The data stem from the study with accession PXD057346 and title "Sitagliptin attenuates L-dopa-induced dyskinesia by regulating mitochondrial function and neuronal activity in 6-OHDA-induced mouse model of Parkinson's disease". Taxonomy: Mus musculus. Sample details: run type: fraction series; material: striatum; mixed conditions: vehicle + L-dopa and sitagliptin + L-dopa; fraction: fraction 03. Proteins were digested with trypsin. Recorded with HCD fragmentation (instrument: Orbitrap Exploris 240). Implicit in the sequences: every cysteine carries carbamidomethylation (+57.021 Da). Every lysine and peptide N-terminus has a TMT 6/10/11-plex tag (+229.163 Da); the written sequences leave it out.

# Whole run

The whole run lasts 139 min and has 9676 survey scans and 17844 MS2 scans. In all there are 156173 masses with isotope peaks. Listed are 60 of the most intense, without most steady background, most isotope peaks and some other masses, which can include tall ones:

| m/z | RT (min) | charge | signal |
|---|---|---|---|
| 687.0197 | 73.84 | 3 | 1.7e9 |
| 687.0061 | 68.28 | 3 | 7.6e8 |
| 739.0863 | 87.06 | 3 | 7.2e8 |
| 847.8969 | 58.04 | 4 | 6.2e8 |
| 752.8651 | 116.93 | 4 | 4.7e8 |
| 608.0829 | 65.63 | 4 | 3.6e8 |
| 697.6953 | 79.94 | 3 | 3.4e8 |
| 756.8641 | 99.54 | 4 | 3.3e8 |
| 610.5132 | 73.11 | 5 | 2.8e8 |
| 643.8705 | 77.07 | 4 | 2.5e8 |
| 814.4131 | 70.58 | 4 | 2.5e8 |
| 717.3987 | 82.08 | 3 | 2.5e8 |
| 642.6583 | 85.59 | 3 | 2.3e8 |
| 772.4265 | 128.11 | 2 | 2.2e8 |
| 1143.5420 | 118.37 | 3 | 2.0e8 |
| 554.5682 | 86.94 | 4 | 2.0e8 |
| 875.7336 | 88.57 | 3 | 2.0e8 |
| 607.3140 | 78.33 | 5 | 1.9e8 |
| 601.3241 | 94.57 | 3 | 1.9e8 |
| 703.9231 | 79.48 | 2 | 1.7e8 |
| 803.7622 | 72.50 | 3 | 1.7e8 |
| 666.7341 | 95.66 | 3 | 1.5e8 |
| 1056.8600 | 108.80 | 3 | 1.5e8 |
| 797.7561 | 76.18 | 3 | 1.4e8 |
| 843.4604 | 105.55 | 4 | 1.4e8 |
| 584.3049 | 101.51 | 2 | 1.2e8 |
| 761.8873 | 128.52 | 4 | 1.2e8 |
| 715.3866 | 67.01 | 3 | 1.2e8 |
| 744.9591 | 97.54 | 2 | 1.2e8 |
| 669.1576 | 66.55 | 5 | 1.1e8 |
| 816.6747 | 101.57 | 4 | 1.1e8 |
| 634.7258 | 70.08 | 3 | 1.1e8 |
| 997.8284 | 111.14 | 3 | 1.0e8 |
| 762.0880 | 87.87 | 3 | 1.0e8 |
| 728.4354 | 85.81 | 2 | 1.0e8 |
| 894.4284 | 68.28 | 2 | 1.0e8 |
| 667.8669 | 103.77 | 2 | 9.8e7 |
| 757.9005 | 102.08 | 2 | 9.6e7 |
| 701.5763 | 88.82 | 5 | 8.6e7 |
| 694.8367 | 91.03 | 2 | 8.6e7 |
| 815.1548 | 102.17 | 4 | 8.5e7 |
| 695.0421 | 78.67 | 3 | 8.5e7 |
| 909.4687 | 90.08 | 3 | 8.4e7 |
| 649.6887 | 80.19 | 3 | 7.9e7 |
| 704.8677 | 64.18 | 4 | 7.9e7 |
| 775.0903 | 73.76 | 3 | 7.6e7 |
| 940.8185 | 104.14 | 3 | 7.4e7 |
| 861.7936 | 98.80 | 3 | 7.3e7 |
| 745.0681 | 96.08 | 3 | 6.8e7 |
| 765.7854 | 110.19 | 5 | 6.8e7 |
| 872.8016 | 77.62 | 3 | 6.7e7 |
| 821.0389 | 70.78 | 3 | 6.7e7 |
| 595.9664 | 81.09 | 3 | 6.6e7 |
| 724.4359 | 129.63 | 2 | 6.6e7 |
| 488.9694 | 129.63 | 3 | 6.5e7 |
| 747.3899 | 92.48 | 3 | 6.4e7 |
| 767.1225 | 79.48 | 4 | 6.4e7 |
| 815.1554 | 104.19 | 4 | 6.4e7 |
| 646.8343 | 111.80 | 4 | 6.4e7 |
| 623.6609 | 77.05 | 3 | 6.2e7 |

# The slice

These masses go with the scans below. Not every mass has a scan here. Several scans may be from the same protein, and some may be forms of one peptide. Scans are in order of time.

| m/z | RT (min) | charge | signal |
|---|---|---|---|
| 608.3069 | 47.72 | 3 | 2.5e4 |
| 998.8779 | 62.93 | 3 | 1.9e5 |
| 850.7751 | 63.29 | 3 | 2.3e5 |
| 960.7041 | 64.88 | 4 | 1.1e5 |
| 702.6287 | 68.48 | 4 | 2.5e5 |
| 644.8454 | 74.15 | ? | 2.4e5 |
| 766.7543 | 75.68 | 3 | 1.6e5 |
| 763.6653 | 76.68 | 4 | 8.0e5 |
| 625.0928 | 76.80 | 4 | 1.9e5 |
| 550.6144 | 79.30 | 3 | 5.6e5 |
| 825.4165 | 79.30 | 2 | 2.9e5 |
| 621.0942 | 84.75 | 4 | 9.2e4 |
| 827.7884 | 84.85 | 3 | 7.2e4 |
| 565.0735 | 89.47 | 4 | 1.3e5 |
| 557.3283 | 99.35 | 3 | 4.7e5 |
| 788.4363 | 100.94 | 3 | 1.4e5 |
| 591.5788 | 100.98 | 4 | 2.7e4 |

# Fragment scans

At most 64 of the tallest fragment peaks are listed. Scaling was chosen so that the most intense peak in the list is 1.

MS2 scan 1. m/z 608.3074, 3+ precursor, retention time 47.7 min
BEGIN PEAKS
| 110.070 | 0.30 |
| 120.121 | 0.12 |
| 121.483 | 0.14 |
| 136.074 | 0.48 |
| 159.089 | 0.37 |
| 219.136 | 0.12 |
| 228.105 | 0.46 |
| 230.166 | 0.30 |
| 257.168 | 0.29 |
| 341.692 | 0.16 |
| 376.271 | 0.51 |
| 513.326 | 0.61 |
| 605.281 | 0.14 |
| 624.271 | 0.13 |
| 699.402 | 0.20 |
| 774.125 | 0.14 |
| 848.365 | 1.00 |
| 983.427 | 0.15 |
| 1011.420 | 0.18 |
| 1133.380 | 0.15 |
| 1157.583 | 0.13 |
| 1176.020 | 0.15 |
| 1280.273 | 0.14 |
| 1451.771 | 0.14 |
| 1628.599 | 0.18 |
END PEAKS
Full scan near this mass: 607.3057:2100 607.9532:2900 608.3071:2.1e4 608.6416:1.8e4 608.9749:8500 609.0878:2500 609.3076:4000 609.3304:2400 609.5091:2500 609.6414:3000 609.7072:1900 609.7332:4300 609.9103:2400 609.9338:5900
Peaks accounted for: 848.365 is b5 | 513.326 is y2 | 376.271 is y1 | 136.074 is Y immonium | 159.089 is W immonium | 230.166 is whole tag | 110.070 is H immonium | 257.168 is y2^2+ | 699.402 is y3 | 1011.420 is b6 | 341.692 is y3-NH3^2+ | 983.427 is a6 | 605.281 is b3
Hits:
  CNTQDYIWHK	0.99

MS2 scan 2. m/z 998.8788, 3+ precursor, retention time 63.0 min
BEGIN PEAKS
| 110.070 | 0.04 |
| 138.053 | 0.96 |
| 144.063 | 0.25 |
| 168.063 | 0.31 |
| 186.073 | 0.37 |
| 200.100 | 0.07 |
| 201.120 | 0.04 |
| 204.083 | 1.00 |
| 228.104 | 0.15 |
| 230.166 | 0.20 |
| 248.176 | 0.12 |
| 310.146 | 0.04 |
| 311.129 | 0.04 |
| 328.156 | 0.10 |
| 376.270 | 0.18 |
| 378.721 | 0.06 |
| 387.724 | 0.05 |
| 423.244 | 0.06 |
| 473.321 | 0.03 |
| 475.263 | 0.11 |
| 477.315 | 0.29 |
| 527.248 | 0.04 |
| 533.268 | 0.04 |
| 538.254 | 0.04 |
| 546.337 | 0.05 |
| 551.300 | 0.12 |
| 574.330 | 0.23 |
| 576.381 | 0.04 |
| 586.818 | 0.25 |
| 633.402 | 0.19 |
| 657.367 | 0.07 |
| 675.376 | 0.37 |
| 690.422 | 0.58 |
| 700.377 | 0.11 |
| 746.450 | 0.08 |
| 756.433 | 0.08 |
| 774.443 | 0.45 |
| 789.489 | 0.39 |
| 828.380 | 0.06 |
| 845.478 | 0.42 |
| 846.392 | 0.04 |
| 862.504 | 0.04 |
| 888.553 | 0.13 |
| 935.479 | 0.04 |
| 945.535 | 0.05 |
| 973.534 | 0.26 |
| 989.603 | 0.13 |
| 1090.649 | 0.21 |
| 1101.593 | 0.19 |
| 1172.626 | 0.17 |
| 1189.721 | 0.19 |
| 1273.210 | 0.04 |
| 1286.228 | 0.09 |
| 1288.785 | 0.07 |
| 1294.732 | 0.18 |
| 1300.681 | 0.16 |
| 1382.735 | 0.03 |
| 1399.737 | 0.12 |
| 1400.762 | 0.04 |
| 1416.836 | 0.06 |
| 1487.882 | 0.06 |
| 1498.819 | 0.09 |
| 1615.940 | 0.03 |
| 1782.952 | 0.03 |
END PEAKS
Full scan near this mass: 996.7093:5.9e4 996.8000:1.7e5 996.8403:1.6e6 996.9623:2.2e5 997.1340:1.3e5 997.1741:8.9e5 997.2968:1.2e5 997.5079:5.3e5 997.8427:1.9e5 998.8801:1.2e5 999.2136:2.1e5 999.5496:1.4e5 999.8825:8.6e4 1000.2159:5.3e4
Peaks accounted for: 204.083 is ox HexNAc | 138.053 is ox HexNAc fragment | 690.422 is y5 | 774.443 is b6 | 845.478 is b7 | 789.489 is y6 | 186.073 is ox HexNAc-H2O | 675.376 is b5 | 168.063 is ox HexNAc-2H2O | 477.315 is y2 | 973.534 is b8 | 144.063 is ox HexNAc fragment | 574.330 is b4 | 1090.649 is y9 | 230.166 is whole tag | 633.402 is y4 | 1189.721 is y10 | 1101.593 is b9 | 376.270 is y1 | 1294.732 is Y0^2+ | 1172.626 is b10 | 1300.681 is b11 | 989.603 is y8 | 475.263 is b3 | 328.156 is internal-AQQ | 1498.819 is b13 | 746.450 is a6 | 756.433 is b6-H2O | 1288.785 is y11 | 200.100 is internal-AQ | 657.367 is b5-H2O | 1416.836 is y12 | 1487.882 is y13 | 546.337 is a4 | 945.535 is a8 | 201.120 is internal-TV | 576.381 is y3 | 1382.735 is b12-NH3 | 1615.940 is y14 | 1782.952 is b16-NH3
Hits:
  SGTVTVAQQAQVVTTVVGGVTK plus O-linked sugar of composition HexNAc2 (+406.159 Da), site not determined	0.90

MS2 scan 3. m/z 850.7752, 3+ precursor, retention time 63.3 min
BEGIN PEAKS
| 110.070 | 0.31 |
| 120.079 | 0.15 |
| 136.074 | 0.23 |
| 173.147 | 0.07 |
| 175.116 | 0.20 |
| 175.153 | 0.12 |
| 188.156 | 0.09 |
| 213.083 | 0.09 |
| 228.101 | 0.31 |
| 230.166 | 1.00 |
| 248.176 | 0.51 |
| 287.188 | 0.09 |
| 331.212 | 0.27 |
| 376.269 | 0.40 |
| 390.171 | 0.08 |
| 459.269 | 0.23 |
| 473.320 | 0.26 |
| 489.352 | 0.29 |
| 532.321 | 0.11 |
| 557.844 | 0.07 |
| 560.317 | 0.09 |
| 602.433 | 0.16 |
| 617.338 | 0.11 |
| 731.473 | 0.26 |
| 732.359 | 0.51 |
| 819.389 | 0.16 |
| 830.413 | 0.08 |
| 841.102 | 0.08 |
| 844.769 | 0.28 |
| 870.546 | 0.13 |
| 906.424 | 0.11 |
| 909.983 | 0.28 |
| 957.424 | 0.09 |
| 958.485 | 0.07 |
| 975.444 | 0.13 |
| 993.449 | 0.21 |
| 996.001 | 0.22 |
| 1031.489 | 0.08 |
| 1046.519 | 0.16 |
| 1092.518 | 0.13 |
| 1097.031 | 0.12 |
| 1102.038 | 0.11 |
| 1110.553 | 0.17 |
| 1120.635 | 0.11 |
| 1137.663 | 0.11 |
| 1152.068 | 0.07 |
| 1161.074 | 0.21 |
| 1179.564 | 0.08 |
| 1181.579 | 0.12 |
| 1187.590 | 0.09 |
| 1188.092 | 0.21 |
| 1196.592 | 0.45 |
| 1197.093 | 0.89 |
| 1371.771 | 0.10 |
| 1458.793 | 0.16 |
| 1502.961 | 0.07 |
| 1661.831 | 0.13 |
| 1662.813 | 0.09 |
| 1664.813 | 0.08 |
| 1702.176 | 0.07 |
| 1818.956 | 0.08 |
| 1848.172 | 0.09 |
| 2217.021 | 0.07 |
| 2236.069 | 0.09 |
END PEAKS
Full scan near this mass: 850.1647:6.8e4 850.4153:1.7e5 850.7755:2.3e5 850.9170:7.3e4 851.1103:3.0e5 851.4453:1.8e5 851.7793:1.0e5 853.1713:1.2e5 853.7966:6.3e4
Peaks accounted for: 230.166 is whole tag | 732.359 is b5 | 376.269 is y1 | 489.352 is y2 | 909.983 is y14^2+ | 844.769 is p-H2O^3+ | 331.212 is b1 | 731.473 is y4 | 136.074 is Y immonium | 459.269 is b2 | 996.001 is y16^2+ | 993.449 is b8 | 1110.553 is y18^2+ | 819.389 is b6 | 1458.793 is y10 | 1046.519 is y17^2+ | 602.433 is y3 | 120.079 is F immonium | 870.546 is y5-NH3 | 1092.518 is b9 | 975.444 is b8-H2O | 617.338 is b4 | 1102.038 is y18-NH3^2+ | 1137.663 is y7 | 1120.635 is y7-NH3 | 532.321 is a3 | 906.424 is b7 | 1371.771 is y9 | 560.317 is b3 | 1818.956 is y14 | 1031.489 is b17^2+ | 1179.564 is b10 | 958.485 is y15-H2O^2+
Hits:
  TQTGDSSSVSSFSYREILK	0.99

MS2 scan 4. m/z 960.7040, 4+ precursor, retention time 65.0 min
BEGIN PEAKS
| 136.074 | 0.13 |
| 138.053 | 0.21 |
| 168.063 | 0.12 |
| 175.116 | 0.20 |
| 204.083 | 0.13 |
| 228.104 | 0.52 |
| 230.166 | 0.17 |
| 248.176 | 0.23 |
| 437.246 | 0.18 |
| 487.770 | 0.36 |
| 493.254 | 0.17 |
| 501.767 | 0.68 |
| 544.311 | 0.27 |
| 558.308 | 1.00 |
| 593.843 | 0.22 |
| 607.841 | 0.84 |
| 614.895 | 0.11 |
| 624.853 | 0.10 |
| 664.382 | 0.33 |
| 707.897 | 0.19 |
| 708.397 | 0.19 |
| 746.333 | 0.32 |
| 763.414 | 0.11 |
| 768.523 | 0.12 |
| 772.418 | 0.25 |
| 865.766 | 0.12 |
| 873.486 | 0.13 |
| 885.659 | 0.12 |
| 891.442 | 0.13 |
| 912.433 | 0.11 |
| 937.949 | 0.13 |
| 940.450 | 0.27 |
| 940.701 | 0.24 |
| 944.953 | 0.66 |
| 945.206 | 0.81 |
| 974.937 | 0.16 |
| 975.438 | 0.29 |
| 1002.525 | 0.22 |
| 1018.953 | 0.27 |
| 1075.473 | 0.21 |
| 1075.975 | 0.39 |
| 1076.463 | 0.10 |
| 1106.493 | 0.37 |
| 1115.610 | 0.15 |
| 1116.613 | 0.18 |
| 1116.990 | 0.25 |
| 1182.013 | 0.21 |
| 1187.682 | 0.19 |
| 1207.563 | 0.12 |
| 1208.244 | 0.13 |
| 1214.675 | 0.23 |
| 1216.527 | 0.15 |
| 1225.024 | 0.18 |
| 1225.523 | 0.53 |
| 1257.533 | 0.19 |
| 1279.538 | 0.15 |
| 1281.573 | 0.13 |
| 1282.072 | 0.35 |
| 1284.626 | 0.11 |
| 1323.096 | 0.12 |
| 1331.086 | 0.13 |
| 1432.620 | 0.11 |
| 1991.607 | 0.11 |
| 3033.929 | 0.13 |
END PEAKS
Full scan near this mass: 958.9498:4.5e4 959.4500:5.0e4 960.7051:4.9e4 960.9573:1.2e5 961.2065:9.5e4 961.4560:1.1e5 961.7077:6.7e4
Peaks accounted for: 558.308 is b8^2+ | 607.841 is b9^2+ | 501.767 is b7^2+ | 1075.975 is y20^2+ isotope | 1106.493 is y10 | 664.382 is b10^2+ | 746.333 is y6 | 975.438 is y18^2+ isotope | 772.418 is b12^2+ | 1214.675 is b9 | 1002.525 is b7 | 1075.473 is y20^2+ | 175.116 is y1 | 708.397 is b11^2+ isotope | 707.897 is b11^2+ | 437.246 is b6^2+ | 1116.613 is b8 isotope | 230.166 is whole tag | 493.254 is b7-NH3^2+ | 974.937 is y18^2+ | 1115.610 is b8 | 136.074 is Y immonium | 937.949 is b15-NH3^2+ | 873.486 is b6 | 763.414 is b12-H2O^2+
Hits:
  SRTGLEELVLSEM[Oxidation]NSPSRTQTGDSSSVSSFSYR	0.90

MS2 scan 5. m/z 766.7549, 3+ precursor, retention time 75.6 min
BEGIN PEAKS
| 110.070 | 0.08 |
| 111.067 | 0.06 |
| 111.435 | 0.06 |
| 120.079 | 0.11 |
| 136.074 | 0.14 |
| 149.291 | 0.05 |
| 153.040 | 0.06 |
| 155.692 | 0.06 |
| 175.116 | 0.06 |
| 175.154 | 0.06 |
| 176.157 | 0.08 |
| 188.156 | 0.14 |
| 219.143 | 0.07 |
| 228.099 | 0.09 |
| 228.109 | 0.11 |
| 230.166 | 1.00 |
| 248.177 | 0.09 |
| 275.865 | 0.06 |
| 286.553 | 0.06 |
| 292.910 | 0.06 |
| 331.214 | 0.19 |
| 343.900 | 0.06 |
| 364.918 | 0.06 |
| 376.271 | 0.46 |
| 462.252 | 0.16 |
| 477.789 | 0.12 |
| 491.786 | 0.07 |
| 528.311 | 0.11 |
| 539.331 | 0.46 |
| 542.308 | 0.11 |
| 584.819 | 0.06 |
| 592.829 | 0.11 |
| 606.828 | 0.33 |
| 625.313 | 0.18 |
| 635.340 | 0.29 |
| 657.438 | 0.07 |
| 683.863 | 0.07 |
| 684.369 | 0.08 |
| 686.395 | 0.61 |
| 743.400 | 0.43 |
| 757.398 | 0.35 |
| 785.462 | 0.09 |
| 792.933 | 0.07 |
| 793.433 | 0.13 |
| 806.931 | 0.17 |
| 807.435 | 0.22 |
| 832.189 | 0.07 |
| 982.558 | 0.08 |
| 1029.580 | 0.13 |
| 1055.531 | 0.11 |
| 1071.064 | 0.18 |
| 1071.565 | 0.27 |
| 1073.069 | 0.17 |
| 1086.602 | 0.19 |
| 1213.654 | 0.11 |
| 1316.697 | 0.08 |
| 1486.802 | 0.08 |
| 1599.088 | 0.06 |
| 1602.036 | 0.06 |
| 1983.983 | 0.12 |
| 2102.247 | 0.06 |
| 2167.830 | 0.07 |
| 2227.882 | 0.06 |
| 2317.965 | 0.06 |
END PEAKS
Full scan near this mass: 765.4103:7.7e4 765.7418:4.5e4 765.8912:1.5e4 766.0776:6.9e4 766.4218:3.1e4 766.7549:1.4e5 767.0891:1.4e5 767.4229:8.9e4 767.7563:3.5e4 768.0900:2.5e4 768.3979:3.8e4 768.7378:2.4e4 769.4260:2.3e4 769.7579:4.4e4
Peaks accounted for: 230.166 is whole tag | 686.395 is y3 | 376.271 is y1 | 539.331 is y2 | 757.398 is b9^2+ | 606.828 is b6^2+ | 635.340 is b7^2+ | 807.435 is b10^2+ isotope | 331.214 is b1 | 1086.602 is y7 | 625.313 is b3 | 806.931 is b10^2+ | 462.252 is b2 | 136.074 is Y immonium | 1029.580 is y6 | 542.308 is b5^2+ | 120.079 is F immonium | 785.462 is y4 | 982.558 is b4 | 684.369 is b8^2+ isotope | 1316.697 is y9 | 491.786 is b4^2+ | 683.863 is b8^2+
Hits:
  TMYKTEGPFVFYK	0.99

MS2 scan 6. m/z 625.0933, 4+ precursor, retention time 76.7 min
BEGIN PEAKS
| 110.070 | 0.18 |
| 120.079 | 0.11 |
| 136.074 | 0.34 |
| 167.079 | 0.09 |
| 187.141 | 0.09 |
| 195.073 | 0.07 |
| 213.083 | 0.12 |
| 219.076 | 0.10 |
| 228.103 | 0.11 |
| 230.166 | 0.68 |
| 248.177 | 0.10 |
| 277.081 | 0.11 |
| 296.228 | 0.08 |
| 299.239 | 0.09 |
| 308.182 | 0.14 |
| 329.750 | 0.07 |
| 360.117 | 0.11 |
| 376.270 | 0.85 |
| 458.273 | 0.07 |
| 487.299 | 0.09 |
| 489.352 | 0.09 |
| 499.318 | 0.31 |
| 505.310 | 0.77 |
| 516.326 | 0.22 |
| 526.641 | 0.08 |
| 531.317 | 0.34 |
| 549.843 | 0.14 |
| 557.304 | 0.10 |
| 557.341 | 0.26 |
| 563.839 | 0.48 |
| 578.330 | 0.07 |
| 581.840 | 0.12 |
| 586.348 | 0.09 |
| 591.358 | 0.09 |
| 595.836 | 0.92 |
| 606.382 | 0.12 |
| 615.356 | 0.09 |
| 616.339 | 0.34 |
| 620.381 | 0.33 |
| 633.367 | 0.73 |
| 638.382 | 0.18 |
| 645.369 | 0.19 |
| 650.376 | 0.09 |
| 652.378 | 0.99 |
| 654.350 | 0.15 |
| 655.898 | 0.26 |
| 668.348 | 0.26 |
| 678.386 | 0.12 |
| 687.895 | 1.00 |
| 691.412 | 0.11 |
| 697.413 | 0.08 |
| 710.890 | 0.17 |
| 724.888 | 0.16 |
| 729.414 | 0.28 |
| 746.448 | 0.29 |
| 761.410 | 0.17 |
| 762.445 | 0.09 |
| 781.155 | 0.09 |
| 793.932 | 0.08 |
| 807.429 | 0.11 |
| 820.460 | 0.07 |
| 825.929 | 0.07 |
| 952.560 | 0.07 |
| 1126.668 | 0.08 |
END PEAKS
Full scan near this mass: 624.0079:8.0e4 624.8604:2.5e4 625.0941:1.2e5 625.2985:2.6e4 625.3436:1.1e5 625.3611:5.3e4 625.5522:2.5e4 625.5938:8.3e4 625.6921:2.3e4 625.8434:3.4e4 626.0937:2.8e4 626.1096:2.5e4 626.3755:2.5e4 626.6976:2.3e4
Peaks accounted for: 687.895 is b8^2+ | 652.378 is b7^2+ | 595.836 is b6^2+ | 376.270 is y1 | 505.310 is y2 | 633.367 is y3 | 230.166 is whole tag | 616.339 is y3-NH3 | 531.317 is b5^2+ | 746.448 is y4 | 761.410 is b9^2+ | 654.350 is y9^2+ | 308.182 is y3-H2O^2+ | 277.081 is internal-M[Oxidation]E | 219.076 is internal-AM[Oxidation] | 487.299 is y2-H2O | 615.356 is y3-H2O | 1126.668 is b6-CH4SO | 825.929 is b10^2+
Hits:
  KVM[Oxidation]LDELAM[Oxidation]ETLQEK	0.99

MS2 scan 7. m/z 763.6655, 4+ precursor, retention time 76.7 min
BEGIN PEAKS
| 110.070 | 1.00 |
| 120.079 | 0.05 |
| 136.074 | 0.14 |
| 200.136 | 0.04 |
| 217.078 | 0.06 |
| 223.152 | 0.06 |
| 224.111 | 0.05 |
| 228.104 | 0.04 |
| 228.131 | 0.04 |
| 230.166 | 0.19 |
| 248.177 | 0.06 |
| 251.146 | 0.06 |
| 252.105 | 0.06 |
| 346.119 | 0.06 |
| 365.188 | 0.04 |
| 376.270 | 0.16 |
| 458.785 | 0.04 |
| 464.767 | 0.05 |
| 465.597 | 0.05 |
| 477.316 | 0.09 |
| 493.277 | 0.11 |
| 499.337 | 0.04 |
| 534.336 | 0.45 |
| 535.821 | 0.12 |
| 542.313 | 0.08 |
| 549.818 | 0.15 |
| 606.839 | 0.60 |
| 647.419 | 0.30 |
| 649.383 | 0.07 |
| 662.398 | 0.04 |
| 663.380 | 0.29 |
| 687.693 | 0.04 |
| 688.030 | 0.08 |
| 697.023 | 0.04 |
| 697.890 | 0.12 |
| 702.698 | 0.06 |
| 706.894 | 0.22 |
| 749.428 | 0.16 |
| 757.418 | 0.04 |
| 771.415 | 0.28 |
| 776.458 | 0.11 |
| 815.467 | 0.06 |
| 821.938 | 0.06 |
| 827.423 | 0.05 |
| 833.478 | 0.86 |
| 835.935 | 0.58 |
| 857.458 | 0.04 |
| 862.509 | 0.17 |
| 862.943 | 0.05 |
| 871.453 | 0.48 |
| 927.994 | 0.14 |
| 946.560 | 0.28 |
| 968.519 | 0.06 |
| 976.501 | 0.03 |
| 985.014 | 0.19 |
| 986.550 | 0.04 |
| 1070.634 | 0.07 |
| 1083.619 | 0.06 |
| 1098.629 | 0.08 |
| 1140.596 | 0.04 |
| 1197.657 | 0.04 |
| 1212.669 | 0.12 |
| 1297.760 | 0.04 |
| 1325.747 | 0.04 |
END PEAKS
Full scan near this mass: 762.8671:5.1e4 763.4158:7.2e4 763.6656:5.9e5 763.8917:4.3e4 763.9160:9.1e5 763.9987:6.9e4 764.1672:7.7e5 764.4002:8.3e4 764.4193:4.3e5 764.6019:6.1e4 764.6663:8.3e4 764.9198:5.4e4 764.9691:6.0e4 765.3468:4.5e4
Peaks accounted for: 110.070 is H immonium | 833.478 is y6 | 606.839 is b9^2+ | 835.935 is b13^2+ | 871.453 is b14^2+ | 534.336 is y3 | 647.419 is y4 | 663.380 is b10^2+ | 771.415 is b12^2+ | 946.560 is y7 | 706.894 is b11^2+ | 985.014 is b16^2+ | 230.166 is whole tag | 376.270 is y1 | 549.818 is b8^2+ | 927.994 is b15^2+ | 697.890 is b11-H2O^2+ | 1212.669 is b9 | 776.458 is y5 | 493.277 is b7^2+ | 477.316 is y2 | 542.313 is y8^2+ | 1098.629 is b8 | 1070.634 is a8 | 702.698 is b17^3+ | 252.105 is internal-NH | 223.152 is internal-HL-CO | 217.078 is internal-SE | 251.146 is internal-HL | 1083.619 is y8 | 815.467 is y6-H2O | 346.119 is internal-SEE | 968.519 is b7-NH3 | 464.767 is b6^2+ | 827.423 is b13-NH3^2+ | 862.943 is b14-NH3^2+ | 224.111 is internal-NH-CO | 1325.747 is b10 | 365.188 is internal-LNH | 1297.760 is a10 | 200.136 is internal-IN-CO | 228.131 is internal-IN | 1197.657 is y9 | 976.501 is b16-NH3^2+
Hits:
  IRAQTEGINISEEALNHLGEIGTK	0.99

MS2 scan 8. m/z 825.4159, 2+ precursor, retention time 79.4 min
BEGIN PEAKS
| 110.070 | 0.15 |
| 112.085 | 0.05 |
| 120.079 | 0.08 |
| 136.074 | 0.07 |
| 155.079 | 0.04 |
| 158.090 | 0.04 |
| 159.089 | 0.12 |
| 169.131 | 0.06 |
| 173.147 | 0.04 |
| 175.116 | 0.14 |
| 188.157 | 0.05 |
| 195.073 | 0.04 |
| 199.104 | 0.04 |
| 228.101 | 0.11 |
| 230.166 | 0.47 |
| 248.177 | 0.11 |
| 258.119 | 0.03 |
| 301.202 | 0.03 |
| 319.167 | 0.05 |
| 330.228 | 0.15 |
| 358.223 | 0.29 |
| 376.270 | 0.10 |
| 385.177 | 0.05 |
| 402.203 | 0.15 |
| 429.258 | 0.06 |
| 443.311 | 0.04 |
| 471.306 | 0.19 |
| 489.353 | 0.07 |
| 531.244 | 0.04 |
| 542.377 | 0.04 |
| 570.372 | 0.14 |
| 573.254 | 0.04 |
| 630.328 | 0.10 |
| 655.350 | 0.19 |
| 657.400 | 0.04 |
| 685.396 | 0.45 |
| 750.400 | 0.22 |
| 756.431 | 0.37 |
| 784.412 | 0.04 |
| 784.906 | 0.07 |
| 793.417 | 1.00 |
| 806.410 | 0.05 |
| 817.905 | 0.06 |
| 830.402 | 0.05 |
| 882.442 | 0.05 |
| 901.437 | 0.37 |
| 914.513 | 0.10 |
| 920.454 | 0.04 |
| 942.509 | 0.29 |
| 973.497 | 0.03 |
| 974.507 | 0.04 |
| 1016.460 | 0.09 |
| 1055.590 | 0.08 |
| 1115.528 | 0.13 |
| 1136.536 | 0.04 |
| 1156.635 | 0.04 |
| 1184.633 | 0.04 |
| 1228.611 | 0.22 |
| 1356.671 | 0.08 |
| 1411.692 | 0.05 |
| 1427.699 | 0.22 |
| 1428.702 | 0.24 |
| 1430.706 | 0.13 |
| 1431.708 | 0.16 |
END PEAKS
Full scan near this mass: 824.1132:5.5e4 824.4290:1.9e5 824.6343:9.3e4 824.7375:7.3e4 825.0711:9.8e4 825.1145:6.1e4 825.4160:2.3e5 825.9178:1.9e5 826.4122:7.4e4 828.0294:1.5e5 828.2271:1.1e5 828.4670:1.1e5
Peaks accounted for: 793.417 is p-CH4SO^2+ | 230.166 is whole tag | 685.396 is b4 | 756.431 is b5 | 901.437 is y8-CH4SO | 358.223 is b1 | 942.509 is b6 | 1228.611 is y11-CH4SO | 471.306 is b2 | 330.228 is a1 | 402.203 is y4-CH4SO | 175.116 is y1 | 570.372 is b3 | 1115.528 is y10-CH4SO | 159.089 is W immonium | 914.513 is a6 | 1016.460 is y9-CH4SO | 1055.590 is b7 | 830.402 is y7-CH4SO | 112.085 is R-NH3 immonium | 319.167 is y3 | 158.090 is y1-NH3 | 1184.633 is b8 | 443.311 is a2 | 542.377 is a3 | 531.244 is y5-CH4SO | 657.400 is a4 | 1156.635 is a8
Hits:
  QLVDAWIEM[Oxidation]GSR	0.99

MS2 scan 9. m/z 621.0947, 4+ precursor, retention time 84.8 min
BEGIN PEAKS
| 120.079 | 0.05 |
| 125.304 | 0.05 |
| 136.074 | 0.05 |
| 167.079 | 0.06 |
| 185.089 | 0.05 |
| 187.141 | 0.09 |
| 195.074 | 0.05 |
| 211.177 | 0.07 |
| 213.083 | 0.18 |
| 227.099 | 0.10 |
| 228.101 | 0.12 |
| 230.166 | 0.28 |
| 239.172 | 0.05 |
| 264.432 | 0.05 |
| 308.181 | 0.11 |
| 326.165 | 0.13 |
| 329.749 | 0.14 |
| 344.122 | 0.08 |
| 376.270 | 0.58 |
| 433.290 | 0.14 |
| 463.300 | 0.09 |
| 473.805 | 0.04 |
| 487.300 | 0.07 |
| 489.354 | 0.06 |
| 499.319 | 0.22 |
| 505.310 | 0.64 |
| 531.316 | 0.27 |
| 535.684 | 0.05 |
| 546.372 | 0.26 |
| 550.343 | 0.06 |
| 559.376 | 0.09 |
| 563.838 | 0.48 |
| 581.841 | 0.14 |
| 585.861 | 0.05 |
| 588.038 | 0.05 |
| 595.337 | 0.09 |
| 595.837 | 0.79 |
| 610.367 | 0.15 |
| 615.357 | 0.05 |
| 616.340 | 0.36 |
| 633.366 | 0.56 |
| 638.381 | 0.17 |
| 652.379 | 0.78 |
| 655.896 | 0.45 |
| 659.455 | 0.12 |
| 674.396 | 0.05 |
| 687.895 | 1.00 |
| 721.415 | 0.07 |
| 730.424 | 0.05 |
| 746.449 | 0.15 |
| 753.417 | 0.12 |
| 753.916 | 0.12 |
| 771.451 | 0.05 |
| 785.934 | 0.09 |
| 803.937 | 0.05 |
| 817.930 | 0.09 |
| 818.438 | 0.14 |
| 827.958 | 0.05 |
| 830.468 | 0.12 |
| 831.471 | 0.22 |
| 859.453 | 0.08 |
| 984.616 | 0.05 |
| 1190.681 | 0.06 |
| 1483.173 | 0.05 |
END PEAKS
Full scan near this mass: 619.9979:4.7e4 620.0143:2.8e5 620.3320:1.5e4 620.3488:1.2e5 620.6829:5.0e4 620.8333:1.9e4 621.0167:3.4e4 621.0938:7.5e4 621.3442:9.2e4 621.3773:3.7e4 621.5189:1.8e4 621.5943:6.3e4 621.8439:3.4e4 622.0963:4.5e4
Compared with scan 6, the neutral mass is about 15.99 Da lighter. Recurring here: that scan's b5^2+, b6^2+, b7^2+, b8^2+, y1, y2, y3 and y4. Moved by the same mass, divided by the ion's charge: scan 6's b9^2+ to 753.417, b10^2+ to 817.930.
Peaks accounted for: 687.895 is b8^2+ | 595.837 is b6^2+ | 652.379 is b7^2+ | 505.310 is y2 | 376.270 is y1 | 633.366 is y3 | 616.340 is y3-NH3 | 230.166 is whole tag | 531.316 is b5^2+ | 746.449 is y4 | 818.438 is b10^2+ isotope | 753.916 is b9^2+ isotope | 753.417 is b9^2+ | 830.468 is y5-NH3 | 308.181 is y3-H2O^2+ | 817.930 is b10^2+ | 859.453 is b11-H2O^2+ | 487.300 is y2-H2O | 615.357 is y3-H2O | 473.805 is b4^2+
Hits:
  KVM[Oxidation]LDELAMETLQEK	0.99

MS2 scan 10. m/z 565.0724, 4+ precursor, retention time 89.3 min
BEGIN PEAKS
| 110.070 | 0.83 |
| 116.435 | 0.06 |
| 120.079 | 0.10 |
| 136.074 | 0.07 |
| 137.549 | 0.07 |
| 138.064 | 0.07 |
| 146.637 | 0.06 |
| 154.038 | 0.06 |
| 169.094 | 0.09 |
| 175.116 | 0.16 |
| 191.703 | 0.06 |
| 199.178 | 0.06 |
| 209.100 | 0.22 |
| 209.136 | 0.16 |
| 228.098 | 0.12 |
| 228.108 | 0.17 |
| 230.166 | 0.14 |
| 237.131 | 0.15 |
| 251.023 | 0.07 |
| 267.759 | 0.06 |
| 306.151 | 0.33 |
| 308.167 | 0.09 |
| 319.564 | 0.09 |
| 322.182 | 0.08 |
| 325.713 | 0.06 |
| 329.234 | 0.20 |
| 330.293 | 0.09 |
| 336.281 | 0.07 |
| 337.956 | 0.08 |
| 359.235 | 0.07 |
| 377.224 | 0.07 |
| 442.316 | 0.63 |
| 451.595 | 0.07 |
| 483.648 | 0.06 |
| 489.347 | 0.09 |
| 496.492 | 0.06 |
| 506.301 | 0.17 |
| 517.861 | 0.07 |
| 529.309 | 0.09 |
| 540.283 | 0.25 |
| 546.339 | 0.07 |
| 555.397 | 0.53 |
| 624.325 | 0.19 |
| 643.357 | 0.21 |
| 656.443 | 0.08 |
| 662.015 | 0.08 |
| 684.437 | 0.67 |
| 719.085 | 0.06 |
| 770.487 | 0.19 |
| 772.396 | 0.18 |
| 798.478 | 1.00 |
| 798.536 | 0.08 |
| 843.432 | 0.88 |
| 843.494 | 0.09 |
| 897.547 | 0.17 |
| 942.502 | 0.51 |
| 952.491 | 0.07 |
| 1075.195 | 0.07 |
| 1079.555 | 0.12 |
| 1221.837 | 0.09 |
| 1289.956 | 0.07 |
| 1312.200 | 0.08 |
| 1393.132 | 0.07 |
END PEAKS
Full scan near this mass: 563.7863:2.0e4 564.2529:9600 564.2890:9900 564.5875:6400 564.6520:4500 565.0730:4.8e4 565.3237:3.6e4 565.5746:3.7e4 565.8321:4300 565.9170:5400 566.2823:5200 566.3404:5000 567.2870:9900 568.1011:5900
Peaks accounted for: 798.478 is b5 | 843.432 is y7 | 110.070 is H immonium | 684.437 is b4 | 442.316 is b2 | 555.397 is b3 | 942.502 is y8 | 306.151 is internal-PAH | 540.283 is y9^2+ | 209.100 is internal-AH | 643.357 is y5 | 329.234 is b1 | 624.325 is y11^2+ | 770.487 is a5 | 772.396 is y6 | 897.547 is b6 | 506.301 is y4 | 209.136 is internal-HV-CO | 175.116 is y1 | 237.131 is internal-HV | 230.166 is whole tag | 1079.555 is y9 | 120.079 is F immonium | 169.094 is internal-PA | 308.167 is internal-AHV | 656.443 is a4 | 322.182 is y5^2+ | 359.235 is y3
Hits:
  VLLENVLPAHVAEHFLAR	0.99

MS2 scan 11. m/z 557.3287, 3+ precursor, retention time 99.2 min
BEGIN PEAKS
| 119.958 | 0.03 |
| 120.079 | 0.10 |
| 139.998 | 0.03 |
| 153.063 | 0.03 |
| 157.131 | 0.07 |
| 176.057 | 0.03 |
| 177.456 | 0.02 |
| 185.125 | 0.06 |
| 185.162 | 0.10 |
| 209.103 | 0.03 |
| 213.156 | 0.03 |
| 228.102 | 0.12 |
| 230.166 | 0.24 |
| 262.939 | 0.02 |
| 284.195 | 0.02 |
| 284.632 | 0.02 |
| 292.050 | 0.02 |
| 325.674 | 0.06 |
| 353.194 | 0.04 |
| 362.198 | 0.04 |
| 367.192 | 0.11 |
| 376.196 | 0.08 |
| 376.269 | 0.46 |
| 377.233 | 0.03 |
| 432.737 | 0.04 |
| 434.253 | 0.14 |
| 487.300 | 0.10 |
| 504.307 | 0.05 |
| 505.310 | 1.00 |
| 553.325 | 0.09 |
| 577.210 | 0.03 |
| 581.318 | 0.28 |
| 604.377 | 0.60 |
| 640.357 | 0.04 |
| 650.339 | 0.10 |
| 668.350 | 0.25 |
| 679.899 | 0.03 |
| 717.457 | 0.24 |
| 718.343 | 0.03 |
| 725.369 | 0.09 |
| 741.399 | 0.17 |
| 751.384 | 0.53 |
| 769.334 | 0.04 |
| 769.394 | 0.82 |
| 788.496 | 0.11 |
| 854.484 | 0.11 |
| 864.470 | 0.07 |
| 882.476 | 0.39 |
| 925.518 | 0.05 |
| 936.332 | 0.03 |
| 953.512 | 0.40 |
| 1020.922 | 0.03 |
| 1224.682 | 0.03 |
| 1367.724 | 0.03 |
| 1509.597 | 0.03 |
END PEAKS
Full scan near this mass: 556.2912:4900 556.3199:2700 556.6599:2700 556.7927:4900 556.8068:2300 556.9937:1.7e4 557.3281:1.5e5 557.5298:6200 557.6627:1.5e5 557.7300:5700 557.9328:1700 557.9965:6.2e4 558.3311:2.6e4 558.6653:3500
Peaks accounted for: 505.310 is y2 | 769.394 is b5 | 604.377 is y3 | 751.384 is b5-H2O | 376.269 is y1 | 953.512 is b7 | 882.476 is b6 | 581.318 is b3 | 668.350 is b4 | 230.166 is whole tag | 717.457 is y4 | 741.399 is a5 | 434.253 is b2 | 788.496 is y5 | 854.484 is a6 | 650.339 is b4-H2O | 120.079 is F immonium | 185.162 is internal-LV-CO | 487.300 is y2-H2O | 553.325 is a3 | 157.131 is internal-LA-CO | 864.470 is b6-H2O | 185.125 is internal-LA | 925.518 is a7 | 640.357 is a4 | 377.233 is b1 | 213.156 is internal-LV | 284.195 is internal-ALV
Hits:
  FGFSTLALVEK	0.99

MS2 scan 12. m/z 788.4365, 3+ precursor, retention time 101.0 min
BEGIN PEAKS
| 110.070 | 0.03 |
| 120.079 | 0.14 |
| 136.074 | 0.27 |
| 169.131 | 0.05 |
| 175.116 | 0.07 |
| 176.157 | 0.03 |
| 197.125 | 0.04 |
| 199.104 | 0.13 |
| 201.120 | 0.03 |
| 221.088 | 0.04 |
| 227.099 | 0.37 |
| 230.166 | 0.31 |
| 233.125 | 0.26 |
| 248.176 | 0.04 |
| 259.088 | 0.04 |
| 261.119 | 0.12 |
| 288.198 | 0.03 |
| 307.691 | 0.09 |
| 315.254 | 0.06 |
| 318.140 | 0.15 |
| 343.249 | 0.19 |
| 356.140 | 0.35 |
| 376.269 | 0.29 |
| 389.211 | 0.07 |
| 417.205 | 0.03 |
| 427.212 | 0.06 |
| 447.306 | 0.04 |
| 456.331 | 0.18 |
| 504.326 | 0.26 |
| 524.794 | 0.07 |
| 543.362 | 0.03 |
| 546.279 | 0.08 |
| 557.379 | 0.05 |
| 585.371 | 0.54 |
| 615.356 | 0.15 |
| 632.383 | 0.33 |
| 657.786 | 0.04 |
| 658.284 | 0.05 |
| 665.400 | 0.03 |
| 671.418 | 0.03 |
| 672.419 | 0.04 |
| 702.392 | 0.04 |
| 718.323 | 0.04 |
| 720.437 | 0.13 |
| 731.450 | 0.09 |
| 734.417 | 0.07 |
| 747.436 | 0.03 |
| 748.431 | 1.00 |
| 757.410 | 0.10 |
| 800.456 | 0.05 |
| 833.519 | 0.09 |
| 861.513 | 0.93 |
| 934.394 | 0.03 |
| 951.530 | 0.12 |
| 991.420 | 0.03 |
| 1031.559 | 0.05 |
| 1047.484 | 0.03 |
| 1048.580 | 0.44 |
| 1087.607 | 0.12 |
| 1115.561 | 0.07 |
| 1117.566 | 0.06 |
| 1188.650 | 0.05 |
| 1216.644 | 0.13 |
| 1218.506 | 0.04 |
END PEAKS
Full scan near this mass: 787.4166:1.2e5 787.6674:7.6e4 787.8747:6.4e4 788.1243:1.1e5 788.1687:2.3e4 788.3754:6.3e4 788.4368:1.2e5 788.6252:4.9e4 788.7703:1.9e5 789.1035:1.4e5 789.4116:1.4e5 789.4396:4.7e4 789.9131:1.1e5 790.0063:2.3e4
Peaks accounted for: 748.431 is b4 | 861.513 is b5 | 585.371 is b3 | 1048.580 is y7 | 227.099 is internal-PE | 356.140 is internal-PEE | 632.383 is y3 | 230.166 is whole tag | 376.269 is y1 | 136.074 is Y immonium | 504.326 is y2 | 233.125 is internal-PY-CO | 343.249 is b1 | 456.331 is b2 | 318.140 is internal-PYG | 615.356 is y3-NH3 | 1216.644 is b8 | 199.104 is internal-PE-CO | 720.437 is a4 | 1087.607 is b7 | 951.530 is y6 | 261.119 is internal-PY | 731.450 is y4 | 833.519 is a5 | 524.794 is y7^2+ | 315.254 is a1 | 557.379 is a3 | 1188.650 is a8 | 169.131 is internal-VP-CO | 1031.559 is y7-NH3 | 259.088 is internal-EE | 197.125 is internal-VP | 221.088 is internal-YG | 417.205 is internal-VPYG
Hits:
  LLEYLPEEVPYGVQQK	0.99

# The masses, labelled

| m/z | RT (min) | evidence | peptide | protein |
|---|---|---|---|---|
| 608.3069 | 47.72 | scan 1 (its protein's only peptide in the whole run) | CNTQDYIWHK | Cspg5 (rests on one peptide) |
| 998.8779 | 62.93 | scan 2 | SGTVTVAQQAQVVTTVVGGVTK and O-linked sugar of composition HexNAc2 (+406.159 Da), position not fixed by the fragments | Hcfc1 |
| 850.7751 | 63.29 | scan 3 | TQTGDSSSVSSFSYREILK | Gripap1 |
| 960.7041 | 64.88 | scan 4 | SRTGLEELVLSEM[Oxidation]NSPSRTQTGDSSSVSSFSYR | Gripap1 |
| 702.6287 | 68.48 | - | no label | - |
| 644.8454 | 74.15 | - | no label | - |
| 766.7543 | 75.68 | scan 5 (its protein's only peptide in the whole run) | TMYKTEGPFVFYK | Slc25a19 (rests on one peptide) |
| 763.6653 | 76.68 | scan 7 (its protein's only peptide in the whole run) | IRAQTEGINISEEALNHLGEIGTK | Ruvbl1 (rests on one peptide) |
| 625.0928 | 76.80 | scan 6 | KVM[Oxidation]LDELAM[Oxidation]ETLQEK | Gripap1 |
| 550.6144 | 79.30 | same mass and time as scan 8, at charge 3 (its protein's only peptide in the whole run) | QLVDAWIEM[Oxidation]GSR | Vps18 (rests on one peptide) |
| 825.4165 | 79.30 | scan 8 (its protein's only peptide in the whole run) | QLVDAWIEM[Oxidation]GSR | Vps18 (rests on one peptide) |
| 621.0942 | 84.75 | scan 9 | KVM[Oxidation]LDELAMETLQEK | Gripap1 |
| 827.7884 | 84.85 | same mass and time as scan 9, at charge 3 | KVM[Oxidation]LDELAMETLQEK | Gripap1 |
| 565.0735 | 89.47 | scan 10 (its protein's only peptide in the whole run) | VLLENVLPAHVAEHFLAR | Adcy2 (rests on one peptide) |
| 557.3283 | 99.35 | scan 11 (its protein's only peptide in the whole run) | FGFSTLALVEK | Mapkap1 (rests on one peptide) |
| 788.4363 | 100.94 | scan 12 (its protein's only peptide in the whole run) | LLEYLPEEVPYGVQQK | Eral1 (rests on one peptide) |
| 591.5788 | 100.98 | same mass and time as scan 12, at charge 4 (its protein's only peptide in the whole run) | LLEYLPEEVPYGVQQK | Eral1 (rests on one peptide) |

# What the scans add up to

- Scans 3, 4, 6 and 9: 3 peptides of GRIP1-associated protein 1 (Gripap1, Q8VD04). These scans cover residues 395-409 and 606-642 of its 806 residues.